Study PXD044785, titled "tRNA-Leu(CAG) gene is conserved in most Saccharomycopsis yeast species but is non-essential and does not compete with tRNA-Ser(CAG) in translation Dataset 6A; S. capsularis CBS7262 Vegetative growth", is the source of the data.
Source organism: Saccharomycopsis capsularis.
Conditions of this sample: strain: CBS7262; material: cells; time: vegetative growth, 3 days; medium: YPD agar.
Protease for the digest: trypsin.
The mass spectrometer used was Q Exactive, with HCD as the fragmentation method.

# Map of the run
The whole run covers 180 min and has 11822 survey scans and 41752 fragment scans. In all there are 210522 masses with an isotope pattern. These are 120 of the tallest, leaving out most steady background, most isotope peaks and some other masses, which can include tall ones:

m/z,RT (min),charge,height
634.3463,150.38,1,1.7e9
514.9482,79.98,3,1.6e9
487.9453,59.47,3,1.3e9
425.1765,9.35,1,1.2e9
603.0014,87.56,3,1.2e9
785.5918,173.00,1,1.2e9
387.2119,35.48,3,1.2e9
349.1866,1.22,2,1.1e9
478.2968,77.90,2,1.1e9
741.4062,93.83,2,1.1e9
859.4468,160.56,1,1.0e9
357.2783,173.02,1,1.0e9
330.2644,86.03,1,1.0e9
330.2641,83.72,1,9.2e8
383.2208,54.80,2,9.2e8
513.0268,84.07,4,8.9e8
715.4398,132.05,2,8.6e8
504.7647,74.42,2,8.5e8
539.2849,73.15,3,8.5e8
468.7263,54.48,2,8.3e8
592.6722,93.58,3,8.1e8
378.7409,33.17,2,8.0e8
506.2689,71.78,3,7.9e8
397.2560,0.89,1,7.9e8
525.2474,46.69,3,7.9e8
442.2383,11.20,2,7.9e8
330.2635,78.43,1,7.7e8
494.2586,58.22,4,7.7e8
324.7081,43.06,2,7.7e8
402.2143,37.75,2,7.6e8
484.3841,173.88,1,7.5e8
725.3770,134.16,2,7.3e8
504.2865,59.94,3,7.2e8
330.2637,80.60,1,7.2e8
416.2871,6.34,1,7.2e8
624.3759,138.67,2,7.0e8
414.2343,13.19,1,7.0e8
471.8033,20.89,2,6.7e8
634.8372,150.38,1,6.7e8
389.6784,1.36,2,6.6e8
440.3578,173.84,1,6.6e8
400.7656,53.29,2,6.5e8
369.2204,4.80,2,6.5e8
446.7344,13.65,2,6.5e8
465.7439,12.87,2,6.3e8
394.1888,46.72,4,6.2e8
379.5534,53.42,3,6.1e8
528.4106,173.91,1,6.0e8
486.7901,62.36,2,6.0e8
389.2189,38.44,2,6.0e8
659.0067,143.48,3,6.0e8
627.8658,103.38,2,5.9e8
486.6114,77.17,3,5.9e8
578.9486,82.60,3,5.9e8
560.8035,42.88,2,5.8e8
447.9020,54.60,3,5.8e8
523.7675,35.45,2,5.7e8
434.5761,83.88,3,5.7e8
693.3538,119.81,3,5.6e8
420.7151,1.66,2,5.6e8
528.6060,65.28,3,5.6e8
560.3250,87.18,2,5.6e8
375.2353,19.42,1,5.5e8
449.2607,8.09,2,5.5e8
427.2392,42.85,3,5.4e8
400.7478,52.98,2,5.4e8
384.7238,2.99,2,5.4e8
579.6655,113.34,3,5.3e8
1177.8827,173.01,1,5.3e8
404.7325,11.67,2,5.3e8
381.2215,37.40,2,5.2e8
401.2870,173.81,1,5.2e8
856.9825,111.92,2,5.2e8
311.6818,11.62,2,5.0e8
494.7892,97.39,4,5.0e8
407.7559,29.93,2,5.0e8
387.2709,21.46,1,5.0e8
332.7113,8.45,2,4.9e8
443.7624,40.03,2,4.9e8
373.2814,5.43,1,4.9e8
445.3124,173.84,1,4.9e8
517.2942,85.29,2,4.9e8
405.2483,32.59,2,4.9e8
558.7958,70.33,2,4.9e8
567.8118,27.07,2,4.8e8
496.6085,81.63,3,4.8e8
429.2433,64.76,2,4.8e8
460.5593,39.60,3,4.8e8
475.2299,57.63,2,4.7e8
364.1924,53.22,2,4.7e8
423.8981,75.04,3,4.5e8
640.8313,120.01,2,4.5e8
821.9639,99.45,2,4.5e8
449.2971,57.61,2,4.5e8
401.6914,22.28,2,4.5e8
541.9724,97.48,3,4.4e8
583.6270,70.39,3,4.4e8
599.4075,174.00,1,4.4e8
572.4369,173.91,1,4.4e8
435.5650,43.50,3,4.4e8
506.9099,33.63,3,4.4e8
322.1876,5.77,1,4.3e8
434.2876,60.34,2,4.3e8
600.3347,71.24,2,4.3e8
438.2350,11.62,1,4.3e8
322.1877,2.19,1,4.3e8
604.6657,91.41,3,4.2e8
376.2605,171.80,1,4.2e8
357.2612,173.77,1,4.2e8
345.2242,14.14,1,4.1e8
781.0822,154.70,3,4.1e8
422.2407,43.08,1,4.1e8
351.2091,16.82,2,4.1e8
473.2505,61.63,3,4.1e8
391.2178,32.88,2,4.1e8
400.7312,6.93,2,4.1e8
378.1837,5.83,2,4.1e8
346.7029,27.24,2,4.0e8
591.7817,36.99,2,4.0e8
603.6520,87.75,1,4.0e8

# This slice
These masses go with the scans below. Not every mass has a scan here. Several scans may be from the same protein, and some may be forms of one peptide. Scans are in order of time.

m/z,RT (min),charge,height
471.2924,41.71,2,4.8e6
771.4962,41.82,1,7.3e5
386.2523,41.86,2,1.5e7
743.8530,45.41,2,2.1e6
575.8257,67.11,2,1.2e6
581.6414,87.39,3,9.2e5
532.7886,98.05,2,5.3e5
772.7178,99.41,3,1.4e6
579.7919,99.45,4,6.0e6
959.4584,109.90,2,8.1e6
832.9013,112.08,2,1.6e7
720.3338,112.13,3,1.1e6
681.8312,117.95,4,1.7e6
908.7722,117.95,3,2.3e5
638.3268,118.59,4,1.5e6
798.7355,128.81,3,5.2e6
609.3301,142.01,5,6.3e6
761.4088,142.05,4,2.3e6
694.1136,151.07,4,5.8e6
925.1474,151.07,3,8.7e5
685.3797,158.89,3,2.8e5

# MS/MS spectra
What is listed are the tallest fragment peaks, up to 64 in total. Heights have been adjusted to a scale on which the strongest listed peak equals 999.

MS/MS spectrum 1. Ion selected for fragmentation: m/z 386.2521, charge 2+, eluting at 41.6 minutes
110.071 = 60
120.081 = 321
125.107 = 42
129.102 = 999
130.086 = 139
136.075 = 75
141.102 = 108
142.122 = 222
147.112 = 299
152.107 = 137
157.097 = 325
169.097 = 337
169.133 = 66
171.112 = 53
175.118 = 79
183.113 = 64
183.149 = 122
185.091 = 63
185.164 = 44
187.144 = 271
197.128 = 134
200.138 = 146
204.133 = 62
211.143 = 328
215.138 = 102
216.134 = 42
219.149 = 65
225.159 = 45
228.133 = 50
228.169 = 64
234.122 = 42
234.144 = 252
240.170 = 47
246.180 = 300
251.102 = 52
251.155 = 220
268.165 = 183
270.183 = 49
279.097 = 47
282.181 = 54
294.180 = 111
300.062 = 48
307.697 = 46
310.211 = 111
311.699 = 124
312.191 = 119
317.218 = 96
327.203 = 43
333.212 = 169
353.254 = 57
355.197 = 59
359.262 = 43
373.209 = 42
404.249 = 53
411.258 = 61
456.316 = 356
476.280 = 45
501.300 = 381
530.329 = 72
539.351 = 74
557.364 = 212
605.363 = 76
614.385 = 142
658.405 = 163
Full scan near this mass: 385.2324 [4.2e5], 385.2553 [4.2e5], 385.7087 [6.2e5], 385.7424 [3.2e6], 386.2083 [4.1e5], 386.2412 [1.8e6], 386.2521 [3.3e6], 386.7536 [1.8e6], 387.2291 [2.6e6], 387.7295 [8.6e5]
Marked peaks: {"y1": 147.112, "y2": 246.180, "y3": 359.262, "y4": 456.316, "y5": 557.364, "y6": 658.405, "b2": 215.138, "y1-H2O": 129.102, "y1-NH3": 130.086, "y2-H2O": 228.169, "y5-H2O": 539.351, "y5-H2O^2": 270.183, "b2-H2O": 197.128, "a2": 187.144, "TPL-H2O internal": 294.180, "PLV internal": 310.211, "TPL internal": 312.191, "TPLV internal": 411.258}
Leading candidate: LTTPLVK
Confidence: 0.95
Protein: NADH-ubiquinone oxidoreductase 78 kDa subunit, mitochondrial (DASC09_024410, A0AAV5QKI3, Saccharomycopsis crataegensis)

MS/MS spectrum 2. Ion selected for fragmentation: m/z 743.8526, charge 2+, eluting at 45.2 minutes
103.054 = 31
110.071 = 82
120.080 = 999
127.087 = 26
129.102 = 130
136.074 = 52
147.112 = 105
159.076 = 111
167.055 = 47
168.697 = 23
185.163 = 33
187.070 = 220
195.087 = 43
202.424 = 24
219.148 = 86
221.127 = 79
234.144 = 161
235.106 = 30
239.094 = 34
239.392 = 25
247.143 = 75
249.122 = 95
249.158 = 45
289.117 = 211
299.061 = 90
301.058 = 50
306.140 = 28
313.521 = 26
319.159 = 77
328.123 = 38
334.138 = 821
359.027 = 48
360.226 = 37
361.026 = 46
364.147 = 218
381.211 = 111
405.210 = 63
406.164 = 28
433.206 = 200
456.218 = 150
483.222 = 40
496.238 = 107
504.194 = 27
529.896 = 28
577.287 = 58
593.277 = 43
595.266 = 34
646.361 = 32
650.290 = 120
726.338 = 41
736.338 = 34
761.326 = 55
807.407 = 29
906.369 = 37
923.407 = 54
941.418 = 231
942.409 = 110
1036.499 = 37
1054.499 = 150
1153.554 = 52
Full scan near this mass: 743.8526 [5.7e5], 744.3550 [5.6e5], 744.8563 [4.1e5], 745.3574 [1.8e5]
Marked peaks: {"y1": 147.112, "y3": 319.159, "y4": 456.218, "y5": 593.277, "y8": 941.418, "y9": 1054.499, "y10^2": 577.287, "b2": 187.070, "b3": 334.138, "b4": 433.206, "y1-H2O": 129.102, "y7-NH3": 761.326, "y8-H2O": 923.407, "y9-H2O": 1036.499, "a2": 159.076, "a3": 306.140, "a4": 405.210, "GH internal": 195.087, "FV-CO internal": 219.148, "FV internal": 247.143, "FVI internal": 360.226, "Imm-H": 110.071, "Imm-F": 120.080, "Imm-Y": 136.074}
Leading candidate: DAFVIYQGHHGDK
Confidence: 0.99
Protein: NADH-ubiquinone oxidoreductase 78 kDa subunit, mitochondrial (DASC09_024410, A0AAV5QKI3, Saccharomycopsis crataegensis)

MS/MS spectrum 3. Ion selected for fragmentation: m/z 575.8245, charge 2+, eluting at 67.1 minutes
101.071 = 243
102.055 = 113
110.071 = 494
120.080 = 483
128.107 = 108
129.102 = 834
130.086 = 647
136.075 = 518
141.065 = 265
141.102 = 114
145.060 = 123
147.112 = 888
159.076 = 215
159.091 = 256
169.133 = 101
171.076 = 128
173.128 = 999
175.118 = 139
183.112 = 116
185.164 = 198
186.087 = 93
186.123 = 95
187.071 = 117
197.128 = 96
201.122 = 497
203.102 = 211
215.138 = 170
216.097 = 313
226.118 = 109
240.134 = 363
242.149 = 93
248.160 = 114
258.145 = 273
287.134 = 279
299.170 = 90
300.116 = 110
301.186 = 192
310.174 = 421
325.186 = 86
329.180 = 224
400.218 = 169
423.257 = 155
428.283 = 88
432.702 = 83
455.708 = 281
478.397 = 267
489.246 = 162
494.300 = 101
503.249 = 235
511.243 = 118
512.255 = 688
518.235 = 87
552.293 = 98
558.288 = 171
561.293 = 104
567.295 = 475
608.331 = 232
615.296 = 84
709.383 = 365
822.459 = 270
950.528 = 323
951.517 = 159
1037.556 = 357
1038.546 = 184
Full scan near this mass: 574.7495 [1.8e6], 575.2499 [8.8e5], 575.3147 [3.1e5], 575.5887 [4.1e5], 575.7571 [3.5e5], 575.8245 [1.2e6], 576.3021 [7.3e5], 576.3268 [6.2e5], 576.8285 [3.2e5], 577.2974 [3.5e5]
Marked peaks: {"y1": 147.112, "y2": 310.174, "y3": 423.257, "y4": 494.300, "y5": 608.331, "y6": 709.383, "y7": 822.459, "y9": 950.528, "y10": 1037.556, "b2": 201.122, "b3": 258.145, "b4": 329.180, "y1-H2O": 129.102, "y1-NH3": 130.086, "b2-H2O": 183.112, "b3-H2O": 240.134, "a2": 173.128, "a4": 301.186, "SG internal": 145.060, "NA internal": 186.087, "LT-H2O internal": 197.128, "LT internal": 215.138, "TN internal": 216.097, "GAL internal": 242.149, "TNA internal": 287.134, "NAI internal": 299.170, "ALTN internal": 400.218, "Imm-Y": 136.075}
Leading candidate: ISGALTNAIYK
Confidence: 0.99
Protein: Bifunctional choline kinase/ethanolamine kinase (DASC09_009810, A0AAV5QG60, Saccharomycopsis crataegensis)

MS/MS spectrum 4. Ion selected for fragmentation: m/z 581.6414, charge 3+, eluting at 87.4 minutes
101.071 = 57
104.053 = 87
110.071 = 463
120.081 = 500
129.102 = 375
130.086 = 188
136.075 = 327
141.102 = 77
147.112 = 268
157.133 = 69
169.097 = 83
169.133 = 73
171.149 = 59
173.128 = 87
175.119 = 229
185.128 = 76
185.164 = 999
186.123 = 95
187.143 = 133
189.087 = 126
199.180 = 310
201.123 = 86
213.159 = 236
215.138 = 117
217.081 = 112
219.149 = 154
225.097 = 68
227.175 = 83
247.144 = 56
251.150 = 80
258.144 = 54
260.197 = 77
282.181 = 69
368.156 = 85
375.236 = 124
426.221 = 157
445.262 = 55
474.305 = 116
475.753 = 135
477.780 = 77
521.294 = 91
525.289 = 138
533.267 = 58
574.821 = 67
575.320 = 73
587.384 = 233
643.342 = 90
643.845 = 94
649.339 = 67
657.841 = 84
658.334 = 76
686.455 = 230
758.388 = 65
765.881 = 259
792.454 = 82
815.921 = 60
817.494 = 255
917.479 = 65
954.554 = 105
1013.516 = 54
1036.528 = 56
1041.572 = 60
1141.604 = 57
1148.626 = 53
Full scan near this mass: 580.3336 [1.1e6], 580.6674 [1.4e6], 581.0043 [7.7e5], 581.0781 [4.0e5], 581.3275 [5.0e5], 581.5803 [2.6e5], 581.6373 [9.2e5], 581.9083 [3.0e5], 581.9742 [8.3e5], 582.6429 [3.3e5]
Marked peaks: no ion series assigned
Leading candidate: not identified

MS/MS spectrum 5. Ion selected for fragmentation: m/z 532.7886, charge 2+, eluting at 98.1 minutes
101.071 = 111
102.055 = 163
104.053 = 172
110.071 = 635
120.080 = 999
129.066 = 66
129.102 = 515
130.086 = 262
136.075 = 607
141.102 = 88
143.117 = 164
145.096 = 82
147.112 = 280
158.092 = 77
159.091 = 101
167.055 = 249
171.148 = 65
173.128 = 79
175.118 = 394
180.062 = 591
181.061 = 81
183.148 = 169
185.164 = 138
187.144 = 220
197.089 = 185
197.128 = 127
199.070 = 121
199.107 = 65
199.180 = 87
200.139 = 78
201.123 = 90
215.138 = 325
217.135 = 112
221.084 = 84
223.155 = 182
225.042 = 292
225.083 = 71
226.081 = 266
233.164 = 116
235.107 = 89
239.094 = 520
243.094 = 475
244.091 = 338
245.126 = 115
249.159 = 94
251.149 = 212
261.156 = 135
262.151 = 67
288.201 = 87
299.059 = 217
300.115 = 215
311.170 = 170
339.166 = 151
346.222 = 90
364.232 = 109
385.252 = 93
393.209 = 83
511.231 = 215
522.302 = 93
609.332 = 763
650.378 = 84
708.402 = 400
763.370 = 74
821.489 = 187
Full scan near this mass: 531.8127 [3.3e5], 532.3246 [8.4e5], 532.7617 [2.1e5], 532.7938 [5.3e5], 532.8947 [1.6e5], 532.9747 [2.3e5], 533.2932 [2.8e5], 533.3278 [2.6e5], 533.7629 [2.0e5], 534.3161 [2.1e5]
Marked peaks: {"y1": 175.118, "y2": 262.151, "y4": 522.302, "y5": 609.332, "y6": 708.402, "y7": 821.489, "b2": 244.091, "y1-NH3": 158.092, "y2-NH3": 245.126, "b2-H2O": 226.081, "b3-H2O": 339.166, "a1": 102.055, "Imm-F": 120.080}
Leading candidate: ENLVSFISR
Confidence: 0.99
Protein: Mex67 protein (DASC09_013980, A0AAV5QH26, Saccharomycopsis crataegensis)

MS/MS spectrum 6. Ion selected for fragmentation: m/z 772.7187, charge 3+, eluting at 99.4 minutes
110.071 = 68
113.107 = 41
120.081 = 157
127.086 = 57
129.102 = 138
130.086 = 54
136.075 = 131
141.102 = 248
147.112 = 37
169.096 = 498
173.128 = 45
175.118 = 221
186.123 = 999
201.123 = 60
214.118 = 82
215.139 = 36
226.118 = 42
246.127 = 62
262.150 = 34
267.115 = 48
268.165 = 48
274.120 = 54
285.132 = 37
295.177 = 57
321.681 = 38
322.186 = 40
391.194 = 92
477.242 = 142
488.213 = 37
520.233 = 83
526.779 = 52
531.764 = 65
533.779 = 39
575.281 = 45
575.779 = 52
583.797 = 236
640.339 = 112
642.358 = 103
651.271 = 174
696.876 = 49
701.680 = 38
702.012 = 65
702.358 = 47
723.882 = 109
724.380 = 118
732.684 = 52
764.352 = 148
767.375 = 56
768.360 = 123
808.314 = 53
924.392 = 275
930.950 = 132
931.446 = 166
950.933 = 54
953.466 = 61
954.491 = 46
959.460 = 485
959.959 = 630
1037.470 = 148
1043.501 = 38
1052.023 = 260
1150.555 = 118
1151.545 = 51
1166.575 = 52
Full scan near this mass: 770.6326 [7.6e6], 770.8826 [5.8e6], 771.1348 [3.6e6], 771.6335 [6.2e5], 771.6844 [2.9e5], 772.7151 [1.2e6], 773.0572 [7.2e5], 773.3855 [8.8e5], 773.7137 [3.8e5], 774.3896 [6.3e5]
Marked peaks: {"y1": 175.118, "y3": 391.194, "y4": 520.233, "y5": 651.271, "y6": 764.352, "y7": 924.392, "y8": 1037.470, "y9": 1150.555, "y9^2": 575.779, "y15^2": 930.950, "y16^2": 959.460, "y17^2": 1052.023, "y17^3": 701.680, "b2": 214.118, "b10": 1166.575, "b10^2": 583.797, "b11^2": 640.339, "b12^2": 696.876, "y16-NH3^2": 950.933, "y17-NH3^2": 1043.501, "b10-NH3^2": 575.281, "b16-H2O^2": 954.491, "a2": 186.123, "LC[+57.0215]-CO internal": 246.127, "LC[+57.0215] internal": 274.120, "y17^3 M+1": 702.012, "y15^2 M+1": 931.446, "y16^2 M+1": 959.959}
Leading candidate: NVK[+57.0215]GPVRENDILC[+57.0215]LMESER
Confidence: 0.90
Protein: Ribosomal 40S subunit protein S28B (DASC09_003420, A0AAV5QEH0, Saccharomycopsis crataegensis)

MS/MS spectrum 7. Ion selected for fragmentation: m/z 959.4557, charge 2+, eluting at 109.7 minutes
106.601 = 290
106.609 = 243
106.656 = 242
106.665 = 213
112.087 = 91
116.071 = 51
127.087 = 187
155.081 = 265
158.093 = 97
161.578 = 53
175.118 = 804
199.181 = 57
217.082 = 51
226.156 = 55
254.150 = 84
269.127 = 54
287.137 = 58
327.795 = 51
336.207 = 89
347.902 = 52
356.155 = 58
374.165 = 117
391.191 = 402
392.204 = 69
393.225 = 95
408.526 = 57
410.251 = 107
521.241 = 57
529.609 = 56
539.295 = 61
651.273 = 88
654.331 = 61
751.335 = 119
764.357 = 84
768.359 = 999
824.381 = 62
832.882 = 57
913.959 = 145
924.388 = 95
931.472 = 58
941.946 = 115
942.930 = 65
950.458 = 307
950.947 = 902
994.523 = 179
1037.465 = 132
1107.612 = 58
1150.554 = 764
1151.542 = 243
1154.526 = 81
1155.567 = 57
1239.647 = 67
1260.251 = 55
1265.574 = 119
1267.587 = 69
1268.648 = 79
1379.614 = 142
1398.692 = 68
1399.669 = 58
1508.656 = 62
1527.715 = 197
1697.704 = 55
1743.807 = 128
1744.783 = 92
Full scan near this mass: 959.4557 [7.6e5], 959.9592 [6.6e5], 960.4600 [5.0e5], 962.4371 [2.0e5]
Relative to scan 6, the neutral mass is about 398.24 Da lighter. Recurring here: that scan's y1, y3, y5, y6, y7, y8 and y9.
Marked peaks: {"y1": 175.118, "y3": 391.191, "y5": 651.273, "y6": 764.357, "y7": 924.388, "y8": 1037.465, "y9": 1150.554, "y10": 1265.574, "y11": 1379.614, "y12": 1508.656, "y13^2": 832.882, "b2": 155.081, "b3": 254.150, "b4": 410.251, "b5": 539.295, "b7": 768.359, "b9": 994.523, "b12": 1398.692, "b13": 1527.715, "b15": 1743.807, "y1-NH3": 158.093, "y2-NH3": 287.137, "y3-NH3": 374.165, "y13-NH3^2": 824.381, "b4-NH3": 393.225, "b7-NH3": 751.335, "a2": 127.087, "a3": 226.156, "precursor-H2O^2": 950.458, "precursor-NH3^2": 950.947, "ES internal": 217.082, "Imm-R-NH3": 112.087}
Leading candidate: GPVRENDILC[+57.0215]LMESER
Confidence: 0.99
Protein: Ribosomal 40S subunit protein S28B (DASC09_003420, A0AAV5QEH0, Saccharomycopsis crataegensis)

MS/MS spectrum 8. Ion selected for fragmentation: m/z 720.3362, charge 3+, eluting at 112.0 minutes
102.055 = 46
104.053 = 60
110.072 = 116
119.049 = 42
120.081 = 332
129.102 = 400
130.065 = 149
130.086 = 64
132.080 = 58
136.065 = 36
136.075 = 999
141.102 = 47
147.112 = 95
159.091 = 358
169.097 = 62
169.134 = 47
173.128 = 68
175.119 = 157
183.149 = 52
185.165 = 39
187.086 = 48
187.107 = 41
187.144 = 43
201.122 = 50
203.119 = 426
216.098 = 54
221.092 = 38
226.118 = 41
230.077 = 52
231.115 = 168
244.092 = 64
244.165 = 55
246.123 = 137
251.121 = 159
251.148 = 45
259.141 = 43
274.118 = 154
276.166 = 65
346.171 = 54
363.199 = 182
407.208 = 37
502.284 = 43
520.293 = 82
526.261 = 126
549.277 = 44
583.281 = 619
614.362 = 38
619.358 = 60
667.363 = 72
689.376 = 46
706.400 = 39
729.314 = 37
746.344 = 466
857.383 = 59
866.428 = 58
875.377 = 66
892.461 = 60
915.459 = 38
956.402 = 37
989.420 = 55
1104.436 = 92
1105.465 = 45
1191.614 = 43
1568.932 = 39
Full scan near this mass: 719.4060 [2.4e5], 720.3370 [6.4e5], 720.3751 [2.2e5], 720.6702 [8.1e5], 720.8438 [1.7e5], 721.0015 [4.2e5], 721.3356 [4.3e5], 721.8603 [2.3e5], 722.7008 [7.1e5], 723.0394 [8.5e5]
Marked peaks: no ion series assigned
Leading candidate: none found

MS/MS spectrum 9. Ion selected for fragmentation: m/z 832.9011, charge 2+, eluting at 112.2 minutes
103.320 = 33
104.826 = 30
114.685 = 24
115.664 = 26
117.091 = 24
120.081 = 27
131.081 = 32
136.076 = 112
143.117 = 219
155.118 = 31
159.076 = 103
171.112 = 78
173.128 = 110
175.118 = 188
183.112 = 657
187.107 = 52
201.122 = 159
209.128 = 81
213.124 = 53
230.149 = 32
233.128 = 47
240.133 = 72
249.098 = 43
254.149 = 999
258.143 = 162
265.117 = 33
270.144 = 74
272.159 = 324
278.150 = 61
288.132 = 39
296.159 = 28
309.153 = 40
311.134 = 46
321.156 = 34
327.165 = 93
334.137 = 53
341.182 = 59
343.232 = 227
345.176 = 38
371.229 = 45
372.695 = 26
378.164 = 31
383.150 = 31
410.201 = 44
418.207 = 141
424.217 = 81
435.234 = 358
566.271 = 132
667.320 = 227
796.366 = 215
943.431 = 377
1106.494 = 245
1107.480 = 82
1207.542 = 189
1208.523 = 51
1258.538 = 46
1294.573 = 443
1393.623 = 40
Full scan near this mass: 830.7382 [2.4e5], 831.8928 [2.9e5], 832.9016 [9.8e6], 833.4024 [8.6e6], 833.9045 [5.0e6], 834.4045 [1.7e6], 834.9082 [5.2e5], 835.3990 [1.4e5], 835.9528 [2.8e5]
Marked peaks: {"y1": 175.118, "y3": 435.234, "y4": 566.271, "y5": 667.320, "y6": 796.366, "y7": 943.431, "y8": 1106.494, "y9": 1207.542, "y10": 1294.573, "b2": 201.122, "b3": 272.159, "b4": 371.229, "y2-NH3": 321.156, "y3-NH3": 418.207, "b2-H2O": 183.112, "b3-H2O": 254.149, "a2": 173.128, "a4": 343.232, "SA-CO internal": 131.081, "AV-CO internal": 143.117, "SA internal": 159.076, "AV internal": 171.112, "VS internal": 187.107, "SAV-H2O internal": 240.133, "SAV internal": 258.143, "TY internal": 265.117, "SAVS internal": 345.176, "FET internal": 378.164, "Imm-F": 120.081, "Imm-Y": 136.076}
Leading candidate: ISAVSTYFETMPYR
Confidence: 0.99
Protein: Serine hydroxymethyltransferase (DASC09_043300, A0AAV5QR33, Saccharomycopsis crataegensis)

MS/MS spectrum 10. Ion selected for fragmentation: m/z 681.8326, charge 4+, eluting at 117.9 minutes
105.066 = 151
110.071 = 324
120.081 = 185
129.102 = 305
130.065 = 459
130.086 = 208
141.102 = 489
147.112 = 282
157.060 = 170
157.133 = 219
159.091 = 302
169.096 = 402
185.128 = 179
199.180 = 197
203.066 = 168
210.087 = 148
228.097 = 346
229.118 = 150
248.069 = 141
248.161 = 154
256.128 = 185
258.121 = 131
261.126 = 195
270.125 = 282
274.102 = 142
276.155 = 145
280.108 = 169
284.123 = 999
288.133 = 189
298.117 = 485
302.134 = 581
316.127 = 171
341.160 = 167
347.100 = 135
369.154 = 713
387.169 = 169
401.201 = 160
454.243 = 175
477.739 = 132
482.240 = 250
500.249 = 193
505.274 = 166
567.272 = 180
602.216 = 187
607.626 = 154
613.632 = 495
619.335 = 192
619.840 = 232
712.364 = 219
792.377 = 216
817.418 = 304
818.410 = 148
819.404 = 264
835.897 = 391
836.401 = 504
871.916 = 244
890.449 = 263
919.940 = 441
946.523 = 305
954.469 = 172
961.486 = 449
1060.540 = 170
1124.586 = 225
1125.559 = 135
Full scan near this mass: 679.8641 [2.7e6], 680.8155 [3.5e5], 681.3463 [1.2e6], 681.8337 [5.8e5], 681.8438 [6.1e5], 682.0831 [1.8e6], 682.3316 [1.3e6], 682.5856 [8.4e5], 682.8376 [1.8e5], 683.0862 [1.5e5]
Marked peaks: {"y1": 147.112, "y2": 276.155, "y4": 567.272, "y6": 817.418, "y7": 954.469, "y7^2": 477.739, "y9": 1124.586, "y10^2": 619.335, "y12^2": 712.364, "y13^2": 792.377, "y14^2": 835.897, "y16^2": 919.940, "y16^3": 613.632, "b2": 316.127, "b3": 387.169, "b4": 500.249, "y1-H2O": 129.102, "y1-NH3": 130.086, "y2-NH3^2": 130.065, "b2-H2O": 298.117, "b3-H2O": 369.154, "b4-H2O": 482.240, "a2": 288.133, "GTP internal": 256.128, "DGT internal": 274.102, "C[+57.0215]AD internal": 347.100, "PASC[+57.0215]AD internal": 602.216, "Imm-H": 110.071, "Imm-W": 159.091, "y10^2 M+1": 619.840, "y14^2 M+1": 836.401}
Leading candidate: EWALIDGTPASC[+57.0215]ADIGIHHLYQEK
Confidence: 0.99
Protein: Survival protein SurE-like phosphatase/nucleotidase domain-containing protein (DASC09_035980, A0AAV5QN06, Saccharomycopsis crataegensis)

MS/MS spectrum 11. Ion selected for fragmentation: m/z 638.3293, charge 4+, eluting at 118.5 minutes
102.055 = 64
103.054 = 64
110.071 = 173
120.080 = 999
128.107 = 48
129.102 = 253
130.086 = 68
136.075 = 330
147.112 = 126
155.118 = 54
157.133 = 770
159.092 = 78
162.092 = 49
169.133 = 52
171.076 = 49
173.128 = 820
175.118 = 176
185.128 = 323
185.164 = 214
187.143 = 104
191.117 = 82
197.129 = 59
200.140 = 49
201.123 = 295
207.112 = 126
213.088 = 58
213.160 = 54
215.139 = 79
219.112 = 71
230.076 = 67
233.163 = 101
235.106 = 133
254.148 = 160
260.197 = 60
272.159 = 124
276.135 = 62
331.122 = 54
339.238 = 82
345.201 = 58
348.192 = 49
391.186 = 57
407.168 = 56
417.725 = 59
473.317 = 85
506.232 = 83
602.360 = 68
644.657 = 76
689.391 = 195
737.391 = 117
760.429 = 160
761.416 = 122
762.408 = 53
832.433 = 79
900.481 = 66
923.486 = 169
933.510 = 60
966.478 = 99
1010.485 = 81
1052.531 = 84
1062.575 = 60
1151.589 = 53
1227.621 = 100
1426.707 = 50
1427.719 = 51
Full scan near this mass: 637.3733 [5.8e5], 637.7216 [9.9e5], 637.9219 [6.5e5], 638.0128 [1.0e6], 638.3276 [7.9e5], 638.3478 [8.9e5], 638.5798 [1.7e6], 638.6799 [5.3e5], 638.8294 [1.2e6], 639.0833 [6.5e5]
Marked peaks: {"y1": 175.118, "y4": 473.317, "y5": 602.360, "y6": 689.391, "y6^2": 345.201, "y7": 760.429, "y7^3": 254.148, "y8": 923.486, "y9": 1052.531, "y17^2": 966.478, "y17^3": 644.657, "b2": 185.128, "b3": 272.159, "a2": 157.133, "LS-CO internal": 173.128, "LS internal": 201.123, "FS-CO internal": 207.112, "PD internal": 213.088, "FS internal": 235.106, "FQ internal": 276.135, "SIF internal": 348.192, "PDGH internal": 407.168, "PDGHV internal": 506.232, "Imm-E": 102.055, "Imm-H": 110.071, "Imm-F": 120.080, "Imm-Y": 136.075}
Leading candidate: ALSIFSPDGHVFQVEYASEAVKR
Confidence: 0.99
Protein: Proteasome core particle subunit alpha 4 (DASC09_019800, A0AAV5QJV1, Saccharomycopsis crataegensis)

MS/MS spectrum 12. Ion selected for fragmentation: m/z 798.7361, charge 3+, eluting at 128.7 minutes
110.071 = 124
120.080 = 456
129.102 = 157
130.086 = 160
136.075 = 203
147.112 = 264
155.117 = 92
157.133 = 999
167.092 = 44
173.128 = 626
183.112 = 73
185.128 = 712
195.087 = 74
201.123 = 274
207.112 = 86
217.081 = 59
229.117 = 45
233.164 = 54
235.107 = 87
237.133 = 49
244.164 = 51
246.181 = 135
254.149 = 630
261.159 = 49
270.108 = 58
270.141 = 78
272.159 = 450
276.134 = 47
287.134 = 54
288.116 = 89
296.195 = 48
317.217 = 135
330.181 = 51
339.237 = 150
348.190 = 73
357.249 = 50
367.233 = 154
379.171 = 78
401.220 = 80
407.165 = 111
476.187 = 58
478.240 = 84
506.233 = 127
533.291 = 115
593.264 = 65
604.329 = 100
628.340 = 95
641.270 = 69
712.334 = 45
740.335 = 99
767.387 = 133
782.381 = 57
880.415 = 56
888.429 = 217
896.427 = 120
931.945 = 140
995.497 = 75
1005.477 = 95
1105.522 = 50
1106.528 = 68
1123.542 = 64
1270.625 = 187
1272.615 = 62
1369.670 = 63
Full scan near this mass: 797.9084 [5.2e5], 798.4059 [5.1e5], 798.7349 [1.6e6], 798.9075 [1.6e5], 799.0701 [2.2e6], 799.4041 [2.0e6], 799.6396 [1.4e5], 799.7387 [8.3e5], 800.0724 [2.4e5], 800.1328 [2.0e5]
Relative to scan 11, the neutral mass is about 156.10 Da lighter. Recurring here: scan 11's b2 and b3. Moved by the same mass: that scan's y4 to 317.217 (y3 here), y6 to 533.291 (y5 here), y7 to 604.329 (y6 here), y8 to 767.387 (y7 here), y9 to 896.427 (y8 here).
Marked peaks: {"y1": 147.112, "y2": 246.181, "y3": 317.217, "y5": 533.291, "y6": 604.329, "y7": 767.387, "y8": 896.427, "y9": 995.497, "y10": 1123.542, "y11": 1270.625, "y14^2": 782.381, "y17^2": 931.945, "y18^2": 1005.477, "y20^2": 1105.522, "b2": 185.128, "b3": 272.159, "b9": 888.429, "y1-H2O": 129.102, "y1-NH3": 130.086, "y10-NH3": 1106.528, "b3-H2O": 254.149, "b4-H2O": 367.233, "a2": 157.133, "a3": 244.164, "GH-CO internal": 167.092, "LS-CO internal": 173.128, "LS-H2O internal": 183.112, "GH internal": 195.087, "LS internal": 201.123, "FS-CO internal": 207.112, "SE internal": 217.081, "VE internal": 229.117, "IF-CO internal": 233.164, "FS internal": 235.107, "HV internal": 237.133, "IF internal": 261.159, "PDG internal": 270.108, "FQ internal": 276.134, "ASE internal": 288.116, "SIF-H2O internal": 330.181, "SIF internal": 348.190, "PDGH internal": 407.165, "PDGHV internal": 506.233, "Imm-H": 110.071, "Imm-F": 120.080, "Imm-Y": 136.075}
Leading candidate: ALSIFSPDGHVFQVEYASEAVK
Confidence: 0.99
Protein: Proteasome core particle subunit alpha 4 (DASC09_019800, A0AAV5QJV1, Saccharomycopsis crataegensis)

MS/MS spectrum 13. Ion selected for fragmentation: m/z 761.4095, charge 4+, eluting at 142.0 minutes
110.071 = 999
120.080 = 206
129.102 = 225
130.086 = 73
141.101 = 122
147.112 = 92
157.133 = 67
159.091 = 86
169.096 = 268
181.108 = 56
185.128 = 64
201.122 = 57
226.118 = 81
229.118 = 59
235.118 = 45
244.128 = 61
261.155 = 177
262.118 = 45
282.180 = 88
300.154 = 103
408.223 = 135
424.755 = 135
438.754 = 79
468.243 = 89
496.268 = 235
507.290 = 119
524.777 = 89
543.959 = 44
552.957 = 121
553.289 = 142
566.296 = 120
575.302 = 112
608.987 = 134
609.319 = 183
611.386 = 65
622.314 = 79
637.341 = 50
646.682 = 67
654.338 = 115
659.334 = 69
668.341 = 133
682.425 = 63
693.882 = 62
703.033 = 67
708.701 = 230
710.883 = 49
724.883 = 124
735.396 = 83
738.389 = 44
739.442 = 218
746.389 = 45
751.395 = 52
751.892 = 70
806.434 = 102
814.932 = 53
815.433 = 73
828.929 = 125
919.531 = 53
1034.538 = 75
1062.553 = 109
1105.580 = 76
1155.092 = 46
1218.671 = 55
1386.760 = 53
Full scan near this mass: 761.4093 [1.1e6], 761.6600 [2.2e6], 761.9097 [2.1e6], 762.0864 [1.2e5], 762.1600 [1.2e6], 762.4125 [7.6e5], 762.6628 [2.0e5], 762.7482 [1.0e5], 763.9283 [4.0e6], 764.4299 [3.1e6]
Marked peaks: {"y1": 147.112, "y2": 261.155, "y3": 408.223, "y4": 507.290, "y5": 622.314, "y6": 735.396, "y7": 806.434, "y8": 919.531, "y9": 1034.538, "y10": 1105.580, "y10^2": 553.289, "y11": 1218.671, "y13": 1386.760, "y13^2": 693.882, "b5": 611.386, "b6": 682.425, "b7": 739.442, "b8^2": 438.754, "b9^2": 496.268, "b10^2": 524.777, "b11^2": 575.302, "b12^2": 668.341, "b13^2": 724.883, "b15^2": 828.929, "b15^3": 552.957, "b17^3": 608.987, "b18^3": 646.682, "b20^2": 1062.553, "b20^3": 708.701, "b21^3": 746.389, "y1-H2O": 129.102, "y1-NH3": 130.086, "y2-NH3": 244.128, "b11-H2O^2": 566.296, "b12-H2O^2": 659.334, "b14-H2O^2": 751.395, "b14-NH3^2": 751.892, "PA-CO internal": 141.101, "LA-CO internal": 157.133, "PA internal": 169.096, "LA internal": 185.128, "EV-CO internal": 201.122, "EV internal": 229.118, "HP internal": 235.118, "FN internal": 262.118, "PAI internal": 282.180, "IAD internal": 300.154, "PAIAD internal": 468.243, "Imm-H": 110.071, "Imm-F": 120.080, "Imm-W": 159.091, "b17^3 M+1": 609.319}
Leading candidate: LREVLAGHDGTWIAHPAIADIALDVFNK
Confidence: 0.99
Protein: Malate synthase (DASC09_033180, A0AAV5QMI8, Saccharomycopsis crataegensis)

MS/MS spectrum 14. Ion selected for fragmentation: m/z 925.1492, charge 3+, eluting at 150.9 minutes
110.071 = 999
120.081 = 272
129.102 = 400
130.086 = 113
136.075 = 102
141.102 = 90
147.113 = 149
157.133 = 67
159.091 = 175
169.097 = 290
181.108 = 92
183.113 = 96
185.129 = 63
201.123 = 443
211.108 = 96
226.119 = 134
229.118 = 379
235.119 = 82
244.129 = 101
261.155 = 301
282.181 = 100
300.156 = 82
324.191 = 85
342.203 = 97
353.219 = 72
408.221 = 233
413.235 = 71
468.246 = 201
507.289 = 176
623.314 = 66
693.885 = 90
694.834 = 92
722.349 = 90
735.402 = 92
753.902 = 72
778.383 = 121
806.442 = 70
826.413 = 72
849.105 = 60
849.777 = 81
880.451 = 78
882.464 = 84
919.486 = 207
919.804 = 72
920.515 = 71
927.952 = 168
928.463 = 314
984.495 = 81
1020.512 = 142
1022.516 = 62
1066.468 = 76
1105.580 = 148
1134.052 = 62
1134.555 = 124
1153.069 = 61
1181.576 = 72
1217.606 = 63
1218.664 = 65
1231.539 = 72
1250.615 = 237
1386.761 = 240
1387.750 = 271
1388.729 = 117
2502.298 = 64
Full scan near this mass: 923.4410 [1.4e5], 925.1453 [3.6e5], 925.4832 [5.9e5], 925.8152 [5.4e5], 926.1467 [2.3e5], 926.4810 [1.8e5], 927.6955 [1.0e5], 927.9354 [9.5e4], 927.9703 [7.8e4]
Against scan 13, the neutral mass is about 269.18 Da lighter. Recurring here: scan 13's y3, y4, y6, y7, y10, y11, y13 and y13^2. Shifted by that mass, divided by the ion's charge: that scan's b5 to 342.203 (b3 here), b6 to 413.235 (b4 here), b20^2 to 927.952 (b18^2 here).
Marked peaks: {"y1": 147.113, "y2": 261.155, "y3": 408.221, "y4": 507.289, "y6": 735.402, "y7": 806.442, "y10": 1105.580, "y11": 1218.664, "y13": 1386.761, "y13^2": 693.885, "y24^3": 849.105, "b2": 229.118, "b3": 342.203, "b4": 413.235, "b7": 722.349, "b12": 1250.615, "b15^2": 778.383, "b18^2": 927.952, "b19^2": 984.495, "y1-H2O": 129.102, "y1-NH3": 130.086, "y2-NH3": 244.129, "y14-NH3^2": 753.902, "b2-H2O": 211.108, "b3-H2O": 324.191, "a2": 201.123, "precursor-NH3^3": 919.486, "PA-CO internal": 141.102, "LA-CO internal": 157.133, "PA internal": 169.097, "LA internal": 185.129, "HP internal": 235.119, "PAI internal": 282.181, "IAD internal": 300.156, "PAIA internal": 353.219, "PAIAD internal": 468.246, "Imm-H": 110.071, "Imm-F": 120.081, "Imm-W": 159.091}
Leading candidate: EVLAGHDGTWIAHPAIADIALDVFNK
Confidence: 0.99
Protein: Malate synthase (DASC09_033180, A0AAV5QMI8, Saccharomycopsis crataegensis)

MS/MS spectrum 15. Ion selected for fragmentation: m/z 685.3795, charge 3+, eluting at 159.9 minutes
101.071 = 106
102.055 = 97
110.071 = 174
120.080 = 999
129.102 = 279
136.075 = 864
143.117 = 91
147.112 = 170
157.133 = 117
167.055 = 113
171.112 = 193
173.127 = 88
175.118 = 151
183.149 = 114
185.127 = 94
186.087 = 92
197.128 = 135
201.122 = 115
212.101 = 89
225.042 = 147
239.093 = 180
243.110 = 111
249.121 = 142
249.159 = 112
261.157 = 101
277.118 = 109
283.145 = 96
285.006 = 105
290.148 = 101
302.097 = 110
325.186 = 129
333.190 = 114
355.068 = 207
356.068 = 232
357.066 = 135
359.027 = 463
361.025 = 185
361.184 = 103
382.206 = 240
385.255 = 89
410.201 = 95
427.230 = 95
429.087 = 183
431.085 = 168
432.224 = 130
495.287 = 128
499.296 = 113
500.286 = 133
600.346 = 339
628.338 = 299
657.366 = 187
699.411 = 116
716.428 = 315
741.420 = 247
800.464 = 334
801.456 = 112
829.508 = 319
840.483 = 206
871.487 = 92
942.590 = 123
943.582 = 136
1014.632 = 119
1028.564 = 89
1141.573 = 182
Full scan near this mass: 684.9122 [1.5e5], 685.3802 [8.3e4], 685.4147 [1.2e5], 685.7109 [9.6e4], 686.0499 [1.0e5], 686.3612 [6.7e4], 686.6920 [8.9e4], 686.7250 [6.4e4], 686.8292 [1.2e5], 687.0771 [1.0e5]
Marked peaks: no ion series assigned
Leading candidate: unidentified

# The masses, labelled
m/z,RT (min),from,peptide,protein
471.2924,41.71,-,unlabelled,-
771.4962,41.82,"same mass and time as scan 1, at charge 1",LTTPLVK,"NADH-ubiquinone oxidoreductase 78 kDa subunit, mitochondrial (A0AAV5QKI3)"
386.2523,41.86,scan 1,LTTPLVK,"NADH-ubiquinone oxidoreductase 78 kDa subunit, mitochondrial (A0AAV5QKI3)"
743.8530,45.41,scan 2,DAFVIYQGHHGDK,"NADH-ubiquinone oxidoreductase 78 kDa subunit, mitochondrial (A0AAV5QKI3)"
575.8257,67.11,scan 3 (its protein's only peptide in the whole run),ISGALTNAIYK,Bifunctional choline kinase/ethanolamine kinase (A0AAV5QG60) (rests on one peptide)
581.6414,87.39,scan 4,unlabelled,-
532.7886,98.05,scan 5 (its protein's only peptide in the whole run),ENLVSFISR,Mex67 protein (A0AAV5QH26) (rests on one peptide)
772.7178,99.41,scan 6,NVK[+57.0215]GPVRENDILC[+57.0215]LMESER,Ribosomal 40S subunit protein S28B (A0AAV5QEH0)
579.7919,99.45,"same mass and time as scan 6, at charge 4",NVK[+57.0215]GPVRENDILC[+57.0215]LMESER,Ribosomal 40S subunit protein S28B (A0AAV5QEH0)
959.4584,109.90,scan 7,GPVRENDILC[+57.0215]LMESER,Ribosomal 40S subunit protein S28B (A0AAV5QEH0)
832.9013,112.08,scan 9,ISAVSTYFETMPYR,Serine hydroxymethyltransferase (A0AAV5QR33)
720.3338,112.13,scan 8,unlabelled,-
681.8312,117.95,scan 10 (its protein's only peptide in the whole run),EWALIDGTPASC[+57.0215]ADIGIHHLYQEK,Survival protein SurE-like phosphatase/nucleotidase domain-containing protein (A0AAV5QN06) (rests on one peptide)
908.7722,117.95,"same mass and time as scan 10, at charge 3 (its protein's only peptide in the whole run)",EWALIDGTPASC[+57.0215]ADIGIHHLYQEK,Survival protein SurE-like phosphatase/nucleotidase domain-containing protein (A0AAV5QN06) (rests on one peptide)
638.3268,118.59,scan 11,ALSIFSPDGHVFQVEYASEAVKR,Proteasome core particle subunit alpha 4 (A0AAV5QJV1)
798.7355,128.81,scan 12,ALSIFSPDGHVFQVEYASEAVK,Proteasome core particle subunit alpha 4 (A0AAV5QJV1)
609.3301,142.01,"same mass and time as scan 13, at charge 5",LREVLAGHDGTWIAHPAIADIALDVFNK,Malate synthase (A0AAV5QMI8)
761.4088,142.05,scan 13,LREVLAGHDGTWIAHPAIADIALDVFNK,Malate synthase (A0AAV5QMI8)
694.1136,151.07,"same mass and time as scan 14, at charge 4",EVLAGHDGTWIAHPAIADIALDVFNK,Malate synthase (A0AAV5QMI8)
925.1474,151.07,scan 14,EVLAGHDGTWIAHPAIADIALDVFNK,Malate synthase (A0AAV5QMI8)
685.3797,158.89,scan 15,unlabelled,-

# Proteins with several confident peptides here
- Scans 1 and 2: 2 peptides of NADH-ubiquinone oxidoreductase 78 kDa subunit, mitochondrial (DASC09_024410, A0AAV5QKI3, Saccharomycopsis crataegensis). These scans cover residues 303-309 and 562-574 of its 728 residues.
- Scans 6 and 7: 2 peptides of Ribosomal 40S subunit protein S28B (DASC09_003420, A0AAV5QEH0, Saccharomycopsis crataegensis). These scans cover residues 44-62 of its 68 residues.
- Scans 11 and 12: 2 peptides of Proteasome core particle subunit alpha 4 (DASC09_019800, A0AAV5QJV1, Saccharomycopsis crataegensis). These scans cover residues 7-29 of its 250 residues.
- Scans 13 and 14: 2 peptides of Malate synthase (DASC09_033180, A0AAV5QMI8, Saccharomycopsis crataegensis). These scans cover residues 363-390 of its 554 residues.